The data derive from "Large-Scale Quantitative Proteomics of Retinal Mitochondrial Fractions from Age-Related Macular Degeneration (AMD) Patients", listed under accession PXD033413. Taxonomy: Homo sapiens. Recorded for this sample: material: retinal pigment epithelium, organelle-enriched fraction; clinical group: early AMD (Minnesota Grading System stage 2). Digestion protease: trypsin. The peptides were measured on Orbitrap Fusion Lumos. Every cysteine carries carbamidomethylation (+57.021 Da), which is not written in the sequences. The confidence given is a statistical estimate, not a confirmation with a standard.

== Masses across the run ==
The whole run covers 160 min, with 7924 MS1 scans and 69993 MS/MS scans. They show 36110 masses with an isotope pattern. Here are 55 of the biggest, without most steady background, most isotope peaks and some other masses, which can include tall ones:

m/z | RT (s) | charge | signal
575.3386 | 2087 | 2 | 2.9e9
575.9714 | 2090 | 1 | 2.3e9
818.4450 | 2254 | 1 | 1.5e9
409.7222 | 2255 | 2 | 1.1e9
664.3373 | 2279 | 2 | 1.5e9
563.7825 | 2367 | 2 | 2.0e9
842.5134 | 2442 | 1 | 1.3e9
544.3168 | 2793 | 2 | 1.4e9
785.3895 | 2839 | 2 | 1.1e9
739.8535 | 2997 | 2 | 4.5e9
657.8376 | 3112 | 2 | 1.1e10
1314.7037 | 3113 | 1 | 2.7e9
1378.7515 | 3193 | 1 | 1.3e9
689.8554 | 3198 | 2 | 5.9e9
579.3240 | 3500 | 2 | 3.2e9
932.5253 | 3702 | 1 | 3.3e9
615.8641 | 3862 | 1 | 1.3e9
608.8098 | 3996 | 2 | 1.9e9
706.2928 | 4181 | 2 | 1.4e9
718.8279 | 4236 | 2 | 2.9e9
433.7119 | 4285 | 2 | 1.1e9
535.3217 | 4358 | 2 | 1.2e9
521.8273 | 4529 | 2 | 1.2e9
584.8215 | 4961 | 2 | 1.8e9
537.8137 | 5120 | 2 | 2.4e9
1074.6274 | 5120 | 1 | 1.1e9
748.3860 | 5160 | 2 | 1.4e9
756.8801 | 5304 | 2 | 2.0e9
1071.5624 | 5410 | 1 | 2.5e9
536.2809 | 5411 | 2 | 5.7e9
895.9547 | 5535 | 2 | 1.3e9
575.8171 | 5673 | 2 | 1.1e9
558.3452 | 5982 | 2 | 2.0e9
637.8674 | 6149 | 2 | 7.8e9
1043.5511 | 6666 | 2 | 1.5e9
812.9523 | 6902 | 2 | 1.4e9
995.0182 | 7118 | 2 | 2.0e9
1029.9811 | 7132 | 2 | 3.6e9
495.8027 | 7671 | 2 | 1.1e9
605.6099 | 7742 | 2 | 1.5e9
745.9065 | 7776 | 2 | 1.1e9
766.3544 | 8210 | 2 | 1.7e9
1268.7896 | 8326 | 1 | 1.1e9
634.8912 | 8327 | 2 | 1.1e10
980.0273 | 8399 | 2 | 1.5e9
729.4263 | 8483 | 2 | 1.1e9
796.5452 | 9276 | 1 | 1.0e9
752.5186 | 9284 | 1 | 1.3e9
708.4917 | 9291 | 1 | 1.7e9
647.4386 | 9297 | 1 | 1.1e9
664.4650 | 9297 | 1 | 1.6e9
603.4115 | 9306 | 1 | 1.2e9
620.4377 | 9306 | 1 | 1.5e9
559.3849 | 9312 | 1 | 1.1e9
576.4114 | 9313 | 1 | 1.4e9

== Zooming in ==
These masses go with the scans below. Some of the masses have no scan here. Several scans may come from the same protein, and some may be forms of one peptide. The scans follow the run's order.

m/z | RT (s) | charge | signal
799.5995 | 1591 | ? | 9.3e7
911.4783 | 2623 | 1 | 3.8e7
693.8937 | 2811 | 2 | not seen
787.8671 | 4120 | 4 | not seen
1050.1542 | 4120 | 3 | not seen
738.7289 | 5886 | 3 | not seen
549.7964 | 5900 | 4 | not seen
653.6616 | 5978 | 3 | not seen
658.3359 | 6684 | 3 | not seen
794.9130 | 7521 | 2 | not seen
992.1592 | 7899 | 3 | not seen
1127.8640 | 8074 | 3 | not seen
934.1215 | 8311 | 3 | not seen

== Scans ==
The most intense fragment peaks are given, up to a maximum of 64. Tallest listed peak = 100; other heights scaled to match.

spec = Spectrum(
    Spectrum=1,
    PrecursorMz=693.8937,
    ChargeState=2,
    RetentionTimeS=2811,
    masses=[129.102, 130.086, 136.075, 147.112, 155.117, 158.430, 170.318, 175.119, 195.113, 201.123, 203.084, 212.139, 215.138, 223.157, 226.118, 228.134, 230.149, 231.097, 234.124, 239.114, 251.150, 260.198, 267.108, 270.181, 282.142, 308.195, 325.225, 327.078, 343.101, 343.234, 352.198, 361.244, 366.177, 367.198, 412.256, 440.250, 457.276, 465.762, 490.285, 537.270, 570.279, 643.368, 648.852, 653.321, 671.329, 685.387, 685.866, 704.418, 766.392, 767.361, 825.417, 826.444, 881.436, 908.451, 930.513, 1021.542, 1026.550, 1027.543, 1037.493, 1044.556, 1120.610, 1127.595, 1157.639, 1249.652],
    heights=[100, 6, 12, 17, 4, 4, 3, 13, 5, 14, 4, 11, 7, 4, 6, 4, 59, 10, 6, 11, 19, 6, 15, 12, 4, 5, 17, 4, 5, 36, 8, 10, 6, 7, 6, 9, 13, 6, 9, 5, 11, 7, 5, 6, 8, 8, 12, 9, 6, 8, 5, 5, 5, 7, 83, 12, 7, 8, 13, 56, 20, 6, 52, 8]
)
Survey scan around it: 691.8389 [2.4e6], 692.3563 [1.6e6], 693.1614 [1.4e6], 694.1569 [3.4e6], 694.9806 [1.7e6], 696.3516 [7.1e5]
Proposed sequence: TKINPETLETIK (0.99)
From: Retinoid isomerohydrolase (RPE65, Q16518)
Ion assignments: 129.102 = y(1)-H2O | 130.086 = y(1)-NH3 | 147.112 = y(1) | 212.139 = b(2)-H2O | 215.138 = TL internal | 228.134 = IN internal | 230.149 = b(2) | 231.097 = ET internal | 260.198 = y(2) | 325.225 = b(3)-H2O | 343.234 = b(3) | 361.244 = y(3) | 440.250 = b(4)-NH3 | 457.276 = b(4) | 465.762 = y(8) 2+ | 490.285 = y(4) | 570.279 = PETLE internal | 643.368 = y(11) 2+ | 671.329 = PETLET internal | 685.387 = precursor-NH3 2+ | 704.418 = y(6) | 930.513 = y(8) | 1026.550 = b(9) | 1044.556 = y(9) | 1127.595 = b(10) | 1157.639 = y(10)

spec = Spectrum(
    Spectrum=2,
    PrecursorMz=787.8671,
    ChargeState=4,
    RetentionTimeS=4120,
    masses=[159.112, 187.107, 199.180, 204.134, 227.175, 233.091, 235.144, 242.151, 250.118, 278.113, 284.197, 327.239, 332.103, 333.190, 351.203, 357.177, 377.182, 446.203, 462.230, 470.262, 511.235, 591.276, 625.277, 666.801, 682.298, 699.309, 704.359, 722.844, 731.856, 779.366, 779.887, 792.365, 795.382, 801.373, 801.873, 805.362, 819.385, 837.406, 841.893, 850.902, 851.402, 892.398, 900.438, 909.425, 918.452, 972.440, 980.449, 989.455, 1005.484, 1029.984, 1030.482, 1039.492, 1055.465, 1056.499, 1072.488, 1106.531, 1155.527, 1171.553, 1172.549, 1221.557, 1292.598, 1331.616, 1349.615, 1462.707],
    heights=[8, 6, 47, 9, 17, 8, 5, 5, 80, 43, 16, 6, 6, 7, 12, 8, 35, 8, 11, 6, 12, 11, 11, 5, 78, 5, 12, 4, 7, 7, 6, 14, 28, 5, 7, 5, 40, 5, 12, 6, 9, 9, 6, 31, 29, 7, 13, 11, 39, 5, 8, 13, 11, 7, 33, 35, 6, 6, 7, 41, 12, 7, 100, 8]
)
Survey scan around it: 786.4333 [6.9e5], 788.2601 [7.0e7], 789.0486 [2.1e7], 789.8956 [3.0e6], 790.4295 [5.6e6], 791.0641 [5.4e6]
Proposed sequence: NYVSVNGATAHPHIENDGTVYNIGNCFGK (0.90)
From: Retinoid isomerohydrolase (RPE65, Q16518)
Ion assignments: 187.107 = y(2)-NH3 | 204.134 = y(2) | 250.118 = a(2) | 278.113 = b(2) | 332.103 = GNC internal | 333.190 = y(3)-H2O | 351.203 = y(3) | 357.177 = IEN internal | 377.182 = b(3) | 446.203 = b(4)-H2O | 511.235 = y(4) | 625.277 = y(5) | 682.298 = y(6) | 795.382 = y(7) | 892.398 = y(8)-NH3 | 909.425 = y(8) | 980.449 = b(19)-H2O 2+ | 989.455 = b(19) 2+ | 1029.984 = b(20)-H2O 2+ | 1030.482 = b(20)-NH3 2+ | 1055.465 = y(9)-NH3 | 1072.488 = y(9) | 1171.553 = y(10) | 1172.549 = y(21) 2+ | 1331.616 = b(13)-NH3

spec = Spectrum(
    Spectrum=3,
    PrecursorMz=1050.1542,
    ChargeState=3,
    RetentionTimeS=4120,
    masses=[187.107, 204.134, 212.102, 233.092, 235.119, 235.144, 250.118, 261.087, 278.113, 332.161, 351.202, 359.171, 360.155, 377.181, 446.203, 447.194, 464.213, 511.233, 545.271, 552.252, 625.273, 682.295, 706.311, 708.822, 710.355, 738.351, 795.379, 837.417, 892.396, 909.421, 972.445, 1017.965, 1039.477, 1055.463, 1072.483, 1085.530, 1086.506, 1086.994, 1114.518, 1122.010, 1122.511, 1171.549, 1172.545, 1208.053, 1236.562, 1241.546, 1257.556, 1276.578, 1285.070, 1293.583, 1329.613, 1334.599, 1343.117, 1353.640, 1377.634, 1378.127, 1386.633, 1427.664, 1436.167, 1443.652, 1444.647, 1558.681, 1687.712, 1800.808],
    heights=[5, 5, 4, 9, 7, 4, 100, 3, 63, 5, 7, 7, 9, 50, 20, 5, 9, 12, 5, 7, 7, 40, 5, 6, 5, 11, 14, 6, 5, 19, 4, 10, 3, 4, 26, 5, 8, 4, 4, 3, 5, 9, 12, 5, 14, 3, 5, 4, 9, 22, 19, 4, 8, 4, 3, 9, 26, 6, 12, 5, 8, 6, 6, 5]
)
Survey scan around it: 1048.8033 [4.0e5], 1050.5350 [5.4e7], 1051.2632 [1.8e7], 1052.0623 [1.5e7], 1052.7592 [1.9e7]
Same neutral mass as scan 2, in a different charge state and at about the same time. Shared peaks include that scan's y(4), y(5), y(6), y(7), y(8), y(9), y(10) and y(21) 2+.
Proposed sequence: NYVSVNGATAHPHIENDGTVYNIGNCFGK (0.99)
From: Retinoid isomerohydrolase (RPE65, Q16518)
Ion assignments: 187.107 = y(2)-NH3 | 204.134 = y(2) | 235.119 = HP internal | 250.118 = a(2) | 261.087 = b(2)-NH3 | 278.113 = b(2) | 351.202 = y(3) | 359.171 = b(3)-H2O | 360.155 = b(3)-NH3 | 377.181 = b(3) | 446.203 = b(4)-H2O | 464.213 = b(4) | 511.233 = y(4) | 545.271 = b(5)-H2O | 625.273 = y(5) | 682.295 = y(6) | 706.311 = PHIEND internal | 795.379 = y(7) | 892.396 = y(8)-NH3 | 909.421 = y(8) | 1017.965 = y(18) 2+ | 1055.463 = y(9)-NH3 | 1072.483 = y(9) | 1086.506 = y(19) 2+ | 1114.518 = b(11) | 1122.010 = y(20) 2+ | 1122.511 = y(20) 2+ 13C | 1171.549 = y(10) | 1172.545 = y(21) 2+ | 1208.053 = y(22) 2+ | 1236.562 = y(23) 2+ | 1285.070 = y(24)-NH3 2+ | 1293.583 = y(24) 2+ | 1329.613 = y(12) | 1334.599 = y(25)-NH3 2+ | 1343.117 = y(25) 2+ | 1377.634 = y(26)-H2O 2+ | 1378.127 = y(26)-NH3 2+ | 1386.633 = y(26) 2+ | 1427.664 = y(27)-NH3 2+ | 1436.167 = y(27) 2+ | 1444.647 = y(13) | 1558.681 = y(14) | 1687.712 = y(15) | 1800.808 = y(16)

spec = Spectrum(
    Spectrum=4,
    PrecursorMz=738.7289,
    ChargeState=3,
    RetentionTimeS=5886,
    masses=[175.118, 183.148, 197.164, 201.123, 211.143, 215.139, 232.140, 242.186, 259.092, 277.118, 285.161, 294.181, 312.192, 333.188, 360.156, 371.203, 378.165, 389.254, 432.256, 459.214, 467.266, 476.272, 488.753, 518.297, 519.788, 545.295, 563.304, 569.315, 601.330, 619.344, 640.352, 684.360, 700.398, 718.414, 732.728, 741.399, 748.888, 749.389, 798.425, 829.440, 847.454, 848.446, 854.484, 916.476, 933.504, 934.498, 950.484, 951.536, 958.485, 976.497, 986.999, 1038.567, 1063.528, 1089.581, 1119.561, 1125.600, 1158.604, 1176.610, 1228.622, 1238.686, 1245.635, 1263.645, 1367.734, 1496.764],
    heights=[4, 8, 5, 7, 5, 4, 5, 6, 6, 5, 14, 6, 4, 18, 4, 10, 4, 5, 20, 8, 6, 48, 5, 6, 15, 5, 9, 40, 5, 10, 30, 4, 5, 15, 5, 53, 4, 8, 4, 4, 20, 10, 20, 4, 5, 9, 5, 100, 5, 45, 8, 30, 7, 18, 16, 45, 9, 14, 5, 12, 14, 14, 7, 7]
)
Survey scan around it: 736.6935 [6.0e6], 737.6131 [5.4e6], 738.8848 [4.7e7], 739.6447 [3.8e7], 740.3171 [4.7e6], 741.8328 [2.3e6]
Proposed sequence: KLFETVEELSSPLTAHVTGR (0.99)
From: Retinoid isomerohydrolase (RPE65, Q16518)
Ion assignments: 175.118 = y(1) | 183.148 = PL-CO internal | 201.123 = TV internal | 211.143 = PL internal | 215.139 = LT internal | 232.140 = y(2) | 242.186 = b(2) | 259.092 = EE internal | 277.118 = FE internal | 285.161 = y(5) 2+ | 294.181 = PLT-H2O internal | 312.192 = PLT internal | 333.188 = y(3) | 360.156 = FET-H2O internal | 371.203 = y(7) 2+ | 378.165 = FET internal | 389.254 = b(3) | 432.256 = y(4) | 467.266 = y(9)-H2O 2+ | 476.272 = y(9) 2+ | 488.753 = b(8) 2+ | 518.297 = b(4) | 519.788 = y(10) 2+ | 545.295 = b(9) 2+ | 563.304 = y(11) 2+ | 569.315 = y(5) | 601.330 = b(5)-H2O | 619.344 = b(5) | 640.352 = y(6) | 684.360 = y(13) 2+ | 700.398 = b(6)-H2O | 718.414 = b(6) | 732.728 = precursor-H2O 3+ | 741.399 = y(7) | 748.888 = y(14) 2+ | 749.389 = y(14) 2+ 13C | 798.425 = y(15) 2+ | 829.440 = b(7)-H2O | 847.454 = b(7) | 854.484 = y(8) | 951.536 = y(9) | 958.485 = b(8)-H2O | 976.497 = b(8) | 986.999 = y(18) 2+ | 1038.567 = y(10) | 1089.581 = b(9) | 1125.600 = y(11) | 1158.604 = b(10)-H2O | 1176.610 = b(10) | 1238.686 = y(12) | 1245.635 = b(11)-H2O | 1263.645 = b(11) | 1367.734 = y(13) | 1496.764 = y(14)

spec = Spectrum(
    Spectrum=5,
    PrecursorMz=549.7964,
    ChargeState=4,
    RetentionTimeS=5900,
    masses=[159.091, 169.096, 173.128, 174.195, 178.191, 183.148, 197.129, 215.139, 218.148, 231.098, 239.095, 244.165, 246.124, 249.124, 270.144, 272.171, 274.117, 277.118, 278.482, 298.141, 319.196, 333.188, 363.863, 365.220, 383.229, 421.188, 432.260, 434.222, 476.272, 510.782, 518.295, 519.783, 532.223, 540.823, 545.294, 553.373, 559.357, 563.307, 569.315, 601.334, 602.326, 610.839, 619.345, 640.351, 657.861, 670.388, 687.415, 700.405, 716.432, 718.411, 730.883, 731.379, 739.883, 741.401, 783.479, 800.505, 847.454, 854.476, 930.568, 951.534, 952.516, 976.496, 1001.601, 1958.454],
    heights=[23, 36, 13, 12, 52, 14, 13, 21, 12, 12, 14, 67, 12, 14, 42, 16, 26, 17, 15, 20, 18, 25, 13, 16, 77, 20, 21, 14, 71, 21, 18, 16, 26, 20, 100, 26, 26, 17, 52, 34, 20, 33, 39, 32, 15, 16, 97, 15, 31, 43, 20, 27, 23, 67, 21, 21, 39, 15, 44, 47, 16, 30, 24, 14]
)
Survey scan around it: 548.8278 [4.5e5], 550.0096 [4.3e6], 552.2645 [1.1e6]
Proposed sequence: none found

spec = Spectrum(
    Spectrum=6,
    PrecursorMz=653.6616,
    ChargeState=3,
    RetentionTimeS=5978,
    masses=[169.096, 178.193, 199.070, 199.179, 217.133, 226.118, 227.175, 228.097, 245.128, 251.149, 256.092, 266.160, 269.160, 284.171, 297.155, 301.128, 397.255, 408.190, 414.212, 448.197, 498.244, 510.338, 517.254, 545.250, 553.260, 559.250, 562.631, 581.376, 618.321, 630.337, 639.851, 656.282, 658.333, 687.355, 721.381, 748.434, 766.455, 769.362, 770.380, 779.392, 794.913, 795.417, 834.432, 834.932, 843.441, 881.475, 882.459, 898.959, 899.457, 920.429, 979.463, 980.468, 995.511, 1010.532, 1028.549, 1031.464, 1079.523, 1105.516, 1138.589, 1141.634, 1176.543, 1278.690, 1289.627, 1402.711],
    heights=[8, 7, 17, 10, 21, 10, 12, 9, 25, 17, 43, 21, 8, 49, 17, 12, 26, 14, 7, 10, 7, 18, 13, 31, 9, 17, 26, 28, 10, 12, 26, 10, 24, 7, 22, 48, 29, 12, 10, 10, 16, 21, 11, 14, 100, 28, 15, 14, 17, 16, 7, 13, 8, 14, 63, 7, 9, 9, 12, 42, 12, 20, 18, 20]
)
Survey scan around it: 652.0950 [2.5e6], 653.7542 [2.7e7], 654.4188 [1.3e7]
Proposed sequence: GSEPFYHLFDGQALLHK (0.99)
From: Retinoid isomerohydrolase (RPE65, Q16518)
Ion assignments: 199.179 = LL-CO internal | 217.133 = PF-CO internal | 227.175 = LL internal | 245.128 = PF internal | 251.149 = HL internal | 256.092 = b(3)-H2O | 266.160 = y(2)-H2O | 284.171 = y(2) | 301.128 = YH internal | 397.255 = y(3) | 408.190 = PFY internal | 414.212 = YHL internal | 448.197 = FYH internal | 510.338 = y(4) | 545.250 = PFYH internal | 562.631 = y(14) 3+ | 581.376 = y(5) | 639.851 = y(11) 2+ | 658.333 = PFYHL internal | 721.381 = y(12) 2+ | 766.455 = y(7) | 794.913 = y(13) 2+ | 795.417 = y(13) 2+ 13C | 834.432 = y(14)-H2O 2+ | 834.932 = y(14)-NH3 2+ | 843.441 = y(14) 2+ | 881.475 = y(8) | 898.959 = y(15)-H2O 2+ | 899.457 = y(15)-NH3 2+ | 1010.532 = y(9)-H2O | 1028.549 = y(9) | 1141.634 = y(10) | 1278.690 = y(11)

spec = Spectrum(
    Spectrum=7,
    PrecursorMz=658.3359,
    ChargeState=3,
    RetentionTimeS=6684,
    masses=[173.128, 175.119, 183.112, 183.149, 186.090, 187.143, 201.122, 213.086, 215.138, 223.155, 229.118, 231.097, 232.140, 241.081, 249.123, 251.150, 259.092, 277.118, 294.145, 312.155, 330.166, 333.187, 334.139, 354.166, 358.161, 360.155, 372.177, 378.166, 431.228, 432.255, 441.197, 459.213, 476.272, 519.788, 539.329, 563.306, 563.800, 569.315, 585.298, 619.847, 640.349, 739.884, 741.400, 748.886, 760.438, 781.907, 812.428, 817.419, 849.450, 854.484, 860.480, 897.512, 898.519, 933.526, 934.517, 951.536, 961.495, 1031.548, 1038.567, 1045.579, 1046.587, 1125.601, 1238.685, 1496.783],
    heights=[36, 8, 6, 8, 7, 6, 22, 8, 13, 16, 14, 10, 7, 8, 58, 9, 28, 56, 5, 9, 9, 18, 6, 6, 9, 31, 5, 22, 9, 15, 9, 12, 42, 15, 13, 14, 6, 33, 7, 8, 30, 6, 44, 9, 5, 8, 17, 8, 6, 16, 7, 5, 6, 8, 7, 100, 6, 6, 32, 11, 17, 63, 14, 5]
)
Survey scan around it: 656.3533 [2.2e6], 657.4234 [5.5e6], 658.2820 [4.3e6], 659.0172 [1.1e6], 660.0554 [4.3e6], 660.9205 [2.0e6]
Relative to scan 4, the neutral mass is about 241.18 Da lighter. Recurring here: scan 4's y(9), y(9) 2+, y(10), y(10) 2+, y(11), y(11) 2+, y(12) and y(14) 2+. Moved by the same mass: that scan's b(4) to 277.118 (b(2) here), b(5) to 378.166 (b(3) here).
Proposed sequence: FETVEELSSPLTAHVTGR (0.99)
From: Retinoid isomerohydrolase (RPE65, Q16518)
Ion assignments: 173.128 = TV-CO internal | 175.119 = y(1) | 183.112 = TV-H2O internal | 187.143 = LT-CO internal | 201.122 = TV internal | 213.086 = ET-H2O internal | 215.138 = LT internal | 229.118 = VE internal | 231.097 = ET internal | 232.140 = y(2) | 241.081 = EE-H2O internal | 249.123 = a(2) | 259.092 = EE internal | 277.118 = b(2) | 312.155 = ETV-H2O internal | 330.166 = ETV internal | 333.187 = y(3) | 354.166 = EEL-H2O internal | 358.161 = VEE internal | 360.155 = b(3)-H2O | 372.177 = EEL internal | 378.166 = b(3) | 432.255 = y(4) | 476.272 = y(9) 2+ | 519.788 = y(10) 2+ | 563.306 = y(11) 2+ | 569.315 = y(5) | 619.847 = y(12) 2+ | 640.349 = y(6) | 739.884 = y(14)-H2O 2+ | 741.400 = y(7) | 748.886 = y(14) 2+ | 854.484 = y(8) | 933.526 = y(9)-H2O | 934.517 = y(9)-NH3 | 951.536 = y(9) | 1038.567 = y(10) | 1125.601 = y(11) | 1238.685 = y(12)

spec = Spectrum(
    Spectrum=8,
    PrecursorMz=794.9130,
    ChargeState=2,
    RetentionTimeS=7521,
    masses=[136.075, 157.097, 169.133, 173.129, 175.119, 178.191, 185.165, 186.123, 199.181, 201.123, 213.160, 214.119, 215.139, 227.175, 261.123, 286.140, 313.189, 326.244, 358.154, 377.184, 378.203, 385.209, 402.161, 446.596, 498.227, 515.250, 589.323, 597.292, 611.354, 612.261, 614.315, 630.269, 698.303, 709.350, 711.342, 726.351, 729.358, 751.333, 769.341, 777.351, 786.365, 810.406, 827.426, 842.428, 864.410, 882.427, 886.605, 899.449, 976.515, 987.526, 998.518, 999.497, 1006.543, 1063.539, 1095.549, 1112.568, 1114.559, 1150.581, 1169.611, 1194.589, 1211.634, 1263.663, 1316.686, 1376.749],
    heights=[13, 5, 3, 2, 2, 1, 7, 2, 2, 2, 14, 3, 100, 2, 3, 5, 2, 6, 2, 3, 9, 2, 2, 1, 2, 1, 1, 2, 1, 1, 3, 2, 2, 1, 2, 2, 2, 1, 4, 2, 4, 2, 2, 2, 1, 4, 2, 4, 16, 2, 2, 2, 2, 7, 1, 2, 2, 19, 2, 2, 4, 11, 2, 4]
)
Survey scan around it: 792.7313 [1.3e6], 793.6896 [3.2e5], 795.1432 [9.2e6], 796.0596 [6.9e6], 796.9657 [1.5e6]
Proposed sequence: GVEVTDNALVNVYPV (0.99)
From: Retinoid isomerohydrolase (RPE65, Q16518)
Ion assignments: 136.075 = immonium Y | 157.097 = b(2) | 173.129 = VT-CO internal | 185.165 = LV-CO internal | 186.123 = VN-CO internal | 201.123 = VT internal | 213.160 = LV internal | 214.119 = VN internal | 215.139 = y(2) | 261.123 = YP internal | 286.140 = b(3) | 313.189 = VNV internal | 377.184 = NVY internal | 378.203 = y(3) | 385.209 = b(4) | 402.161 = TDNA internal | 698.303 = b(7)-NH3 | 769.341 = b(8)-NH3 | 786.365 = b(8) | 882.427 = b(9)-NH3 | 899.449 = b(9) | 998.518 = b(10) | 1112.568 = b(11) | 1194.589 = b(12)-NH3 | 1211.634 = b(12)

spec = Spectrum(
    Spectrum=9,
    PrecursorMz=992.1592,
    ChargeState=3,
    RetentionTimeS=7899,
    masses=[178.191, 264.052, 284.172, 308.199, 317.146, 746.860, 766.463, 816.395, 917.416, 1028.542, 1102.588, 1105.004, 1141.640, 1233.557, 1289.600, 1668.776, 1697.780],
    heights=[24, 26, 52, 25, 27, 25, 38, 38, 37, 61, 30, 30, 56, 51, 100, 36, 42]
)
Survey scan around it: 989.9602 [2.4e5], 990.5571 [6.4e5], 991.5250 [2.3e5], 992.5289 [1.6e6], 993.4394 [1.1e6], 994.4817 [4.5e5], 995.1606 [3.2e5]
Relative to scan 6, this peptide measures about 1015.49 Da heavier. Recurring here: scan 6's y(2), y(7), y(9) and y(10).
Proposed sequence: RCGPGLFEVGSEPFYHLFDGQALLHK (0.60) / something unlisted (0.40)
From: Retinoid isomerohydrolase (RPE65, Q16518), if the peptide is right
Ion assignments: 284.172 = y(2) | 766.463 = y(7) | 917.416 = b(8) | 1028.542 = y(9) | 1105.004 = b(19) 2+ | 1141.640 = y(10) | 1289.600 = b(12)

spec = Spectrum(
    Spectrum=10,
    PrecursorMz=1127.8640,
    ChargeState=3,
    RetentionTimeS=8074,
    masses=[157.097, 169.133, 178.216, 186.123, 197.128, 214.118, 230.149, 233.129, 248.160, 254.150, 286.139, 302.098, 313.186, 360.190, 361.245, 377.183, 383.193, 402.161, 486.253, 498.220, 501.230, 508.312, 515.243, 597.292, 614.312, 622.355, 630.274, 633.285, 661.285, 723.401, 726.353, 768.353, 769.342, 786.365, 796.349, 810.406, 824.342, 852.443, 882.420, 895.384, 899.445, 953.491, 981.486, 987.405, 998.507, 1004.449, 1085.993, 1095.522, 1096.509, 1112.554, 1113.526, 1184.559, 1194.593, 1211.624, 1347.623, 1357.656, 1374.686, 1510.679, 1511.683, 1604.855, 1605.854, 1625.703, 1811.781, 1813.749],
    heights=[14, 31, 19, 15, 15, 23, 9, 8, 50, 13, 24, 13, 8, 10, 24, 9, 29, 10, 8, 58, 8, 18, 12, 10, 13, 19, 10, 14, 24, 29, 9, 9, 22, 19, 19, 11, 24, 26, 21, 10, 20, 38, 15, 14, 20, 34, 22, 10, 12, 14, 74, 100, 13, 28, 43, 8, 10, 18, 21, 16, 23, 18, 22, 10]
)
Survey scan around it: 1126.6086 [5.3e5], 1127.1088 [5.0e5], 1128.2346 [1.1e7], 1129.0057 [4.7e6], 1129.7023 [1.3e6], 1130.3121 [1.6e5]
Relative to scan 8, this peptide measures about 1792.76 Da heavier. Recurring here: that scan's b(2), b(3), b(8), b(9), b(10), b(11) and b(12).
Proposed sequence: GVEVTDNALVNVYPVGEDYYACTETNFITK (0.99)
From: Retinoid isomerohydrolase (RPE65, Q16518)
Ion assignments: 157.097 = b(2) | 169.133 = PV-CO internal | 186.123 = VN-CO internal | 197.128 = PV internal | 214.118 = VN internal | 230.149 = y(2)-H2O | 248.160 = y(2) | 254.150 = PVG internal | 286.139 = b(3) | 302.098 = GED internal | 313.186 = VNV internal | 360.190 = VYP internal | 361.245 = y(3) | 377.183 = NVY internal | 383.193 = PVGE internal | 402.161 = TDNA internal | 486.253 = b(5) | 498.220 = PVGED internal | 508.312 = y(4) | 622.355 = y(5) | 661.285 = PVGEDY internal | 723.401 = y(6) | 768.353 = b(8)-H2O | 786.365 = b(8) | 852.443 = y(7) | 882.420 = b(9)-NH3 | 899.445 = b(9) | 953.491 = y(8) | 981.486 = b(10)-NH3 | 998.507 = b(10) | 1004.449 = y(17) 2+ | 1085.993 = y(18) 2+ | 1095.522 = b(11)-NH3 | 1112.554 = b(11) | 1113.526 = y(9) | 1184.559 = y(10) | 1194.593 = b(12)-NH3 | 1211.624 = b(12) | 1347.623 = y(11) | 1357.656 = b(13)-NH3 | 1374.686 = b(13) | 1510.679 = y(12) | 1511.683 = y(12) 13C | 1625.703 = y(13) | 1811.781 = y(15)

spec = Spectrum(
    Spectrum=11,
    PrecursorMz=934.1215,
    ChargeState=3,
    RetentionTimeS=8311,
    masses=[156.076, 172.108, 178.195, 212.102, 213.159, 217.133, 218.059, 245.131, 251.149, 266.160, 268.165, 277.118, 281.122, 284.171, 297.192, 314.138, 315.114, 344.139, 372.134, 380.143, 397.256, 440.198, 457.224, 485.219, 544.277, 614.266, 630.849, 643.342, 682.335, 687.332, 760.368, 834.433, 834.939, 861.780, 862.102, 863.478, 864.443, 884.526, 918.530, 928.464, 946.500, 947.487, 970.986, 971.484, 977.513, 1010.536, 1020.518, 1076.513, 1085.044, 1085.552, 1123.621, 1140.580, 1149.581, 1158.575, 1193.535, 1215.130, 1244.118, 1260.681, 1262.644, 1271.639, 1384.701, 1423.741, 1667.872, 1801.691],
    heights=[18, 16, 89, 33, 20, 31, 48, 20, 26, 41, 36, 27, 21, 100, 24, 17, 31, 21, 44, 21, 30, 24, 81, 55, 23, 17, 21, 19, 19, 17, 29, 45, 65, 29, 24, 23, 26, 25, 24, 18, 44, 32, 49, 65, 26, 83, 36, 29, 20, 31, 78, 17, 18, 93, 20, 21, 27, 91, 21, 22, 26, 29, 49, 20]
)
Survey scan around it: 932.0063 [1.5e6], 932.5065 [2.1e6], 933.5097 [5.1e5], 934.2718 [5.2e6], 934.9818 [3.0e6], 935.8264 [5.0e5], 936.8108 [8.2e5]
Proposed sequence: CGPGLFEVGSEPFYHLFD[Dehydrated]GQALLHK (0.80) / something unlisted (0.20)
From: Retinoid isomerohydrolase (RPE65, Q16518), if the peptide is right
Ion assignments: 212.102 = GPG internal | 217.133 = PF-CO internal | 218.059 = b(2) | 245.131 = PF internal | 251.149 = HL internal | 266.160 = y(2)-H2O | 268.165 = PGL internal | 277.118 = FE internal | 284.171 = y(2) | 315.114 = b(3) | 344.139 = a(4) | 372.134 = b(4) | 397.256 = y(3) | 457.224 = a(5) | 485.219 = b(5) | 544.277 = PGLFE internal | 614.266 = b(6)-H2O | 630.849 = y(11) 2+ | 643.342 = PGLFEV internal | 834.433 = y(14) 2+ | 834.939 = y(14) 2+ 13C | 863.478 = y(8) | 928.464 = precursor-NH3 3+ | 970.986 = y(17) 2+ | 971.484 = y(17) 2+ 13C | 1010.536 = y(9) | 1020.518 = y(18) 2+ | 1076.513 = y(19)-NH3 2+ | 1085.044 = y(19) 2+ | 1085.552 = y(19) 2+ 13C | 1123.621 = y(10) | 1149.581 = y(20)-H2O 2+ | 1158.575 = y(20) 2+ | 1193.535 = b(22)-H2O 2+ | 1215.130 = y(21) 2+ | 1260.681 = y(11) | 1423.741 = y(12) | 1667.872 = y(14)

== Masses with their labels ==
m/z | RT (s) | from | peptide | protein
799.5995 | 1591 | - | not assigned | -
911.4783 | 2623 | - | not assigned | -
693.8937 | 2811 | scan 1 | TKINPETLETIK | RPE65
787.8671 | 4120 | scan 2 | NYVSVNGATAHPHIENDGTVYNIGNCFGK | RPE65
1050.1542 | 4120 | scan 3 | NYVSVNGATAHPHIENDGTVYNIGNCFGK | RPE65
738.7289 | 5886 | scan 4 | KLFETVEELSSPLTAHVTGR | RPE65
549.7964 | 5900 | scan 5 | not assigned | -
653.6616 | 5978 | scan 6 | GSEPFYHLFDGQALLHK | RPE65
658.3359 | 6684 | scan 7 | FETVEELSSPLTAHVTGR | RPE65
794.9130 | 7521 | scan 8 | GVEVTDNALVNVYPV | RPE65
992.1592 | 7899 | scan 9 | RCGPGLFEVGSEPFYHLFDGQALLHK (uncertain) | RPE65, if the peptide is right
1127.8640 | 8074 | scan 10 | GVEVTDNALVNVYPVGEDYYACTETNFITK | RPE65
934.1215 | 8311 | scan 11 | CGPGLFEVGSEPFYHLFD[Dehydrated]GQALLHK (uncertain) | RPE65, if the peptide is right

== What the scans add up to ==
- Scans 1, 2, 3, 4, 6, 7, 8 and 10: 7 peptides of Retinoid isomerohydrolase (RPE65, Q16518). These scans cover residues 14-33, 53-69, 125-164 and 170-198 of its 533 residues. Scans 9 and 11 may belong here too.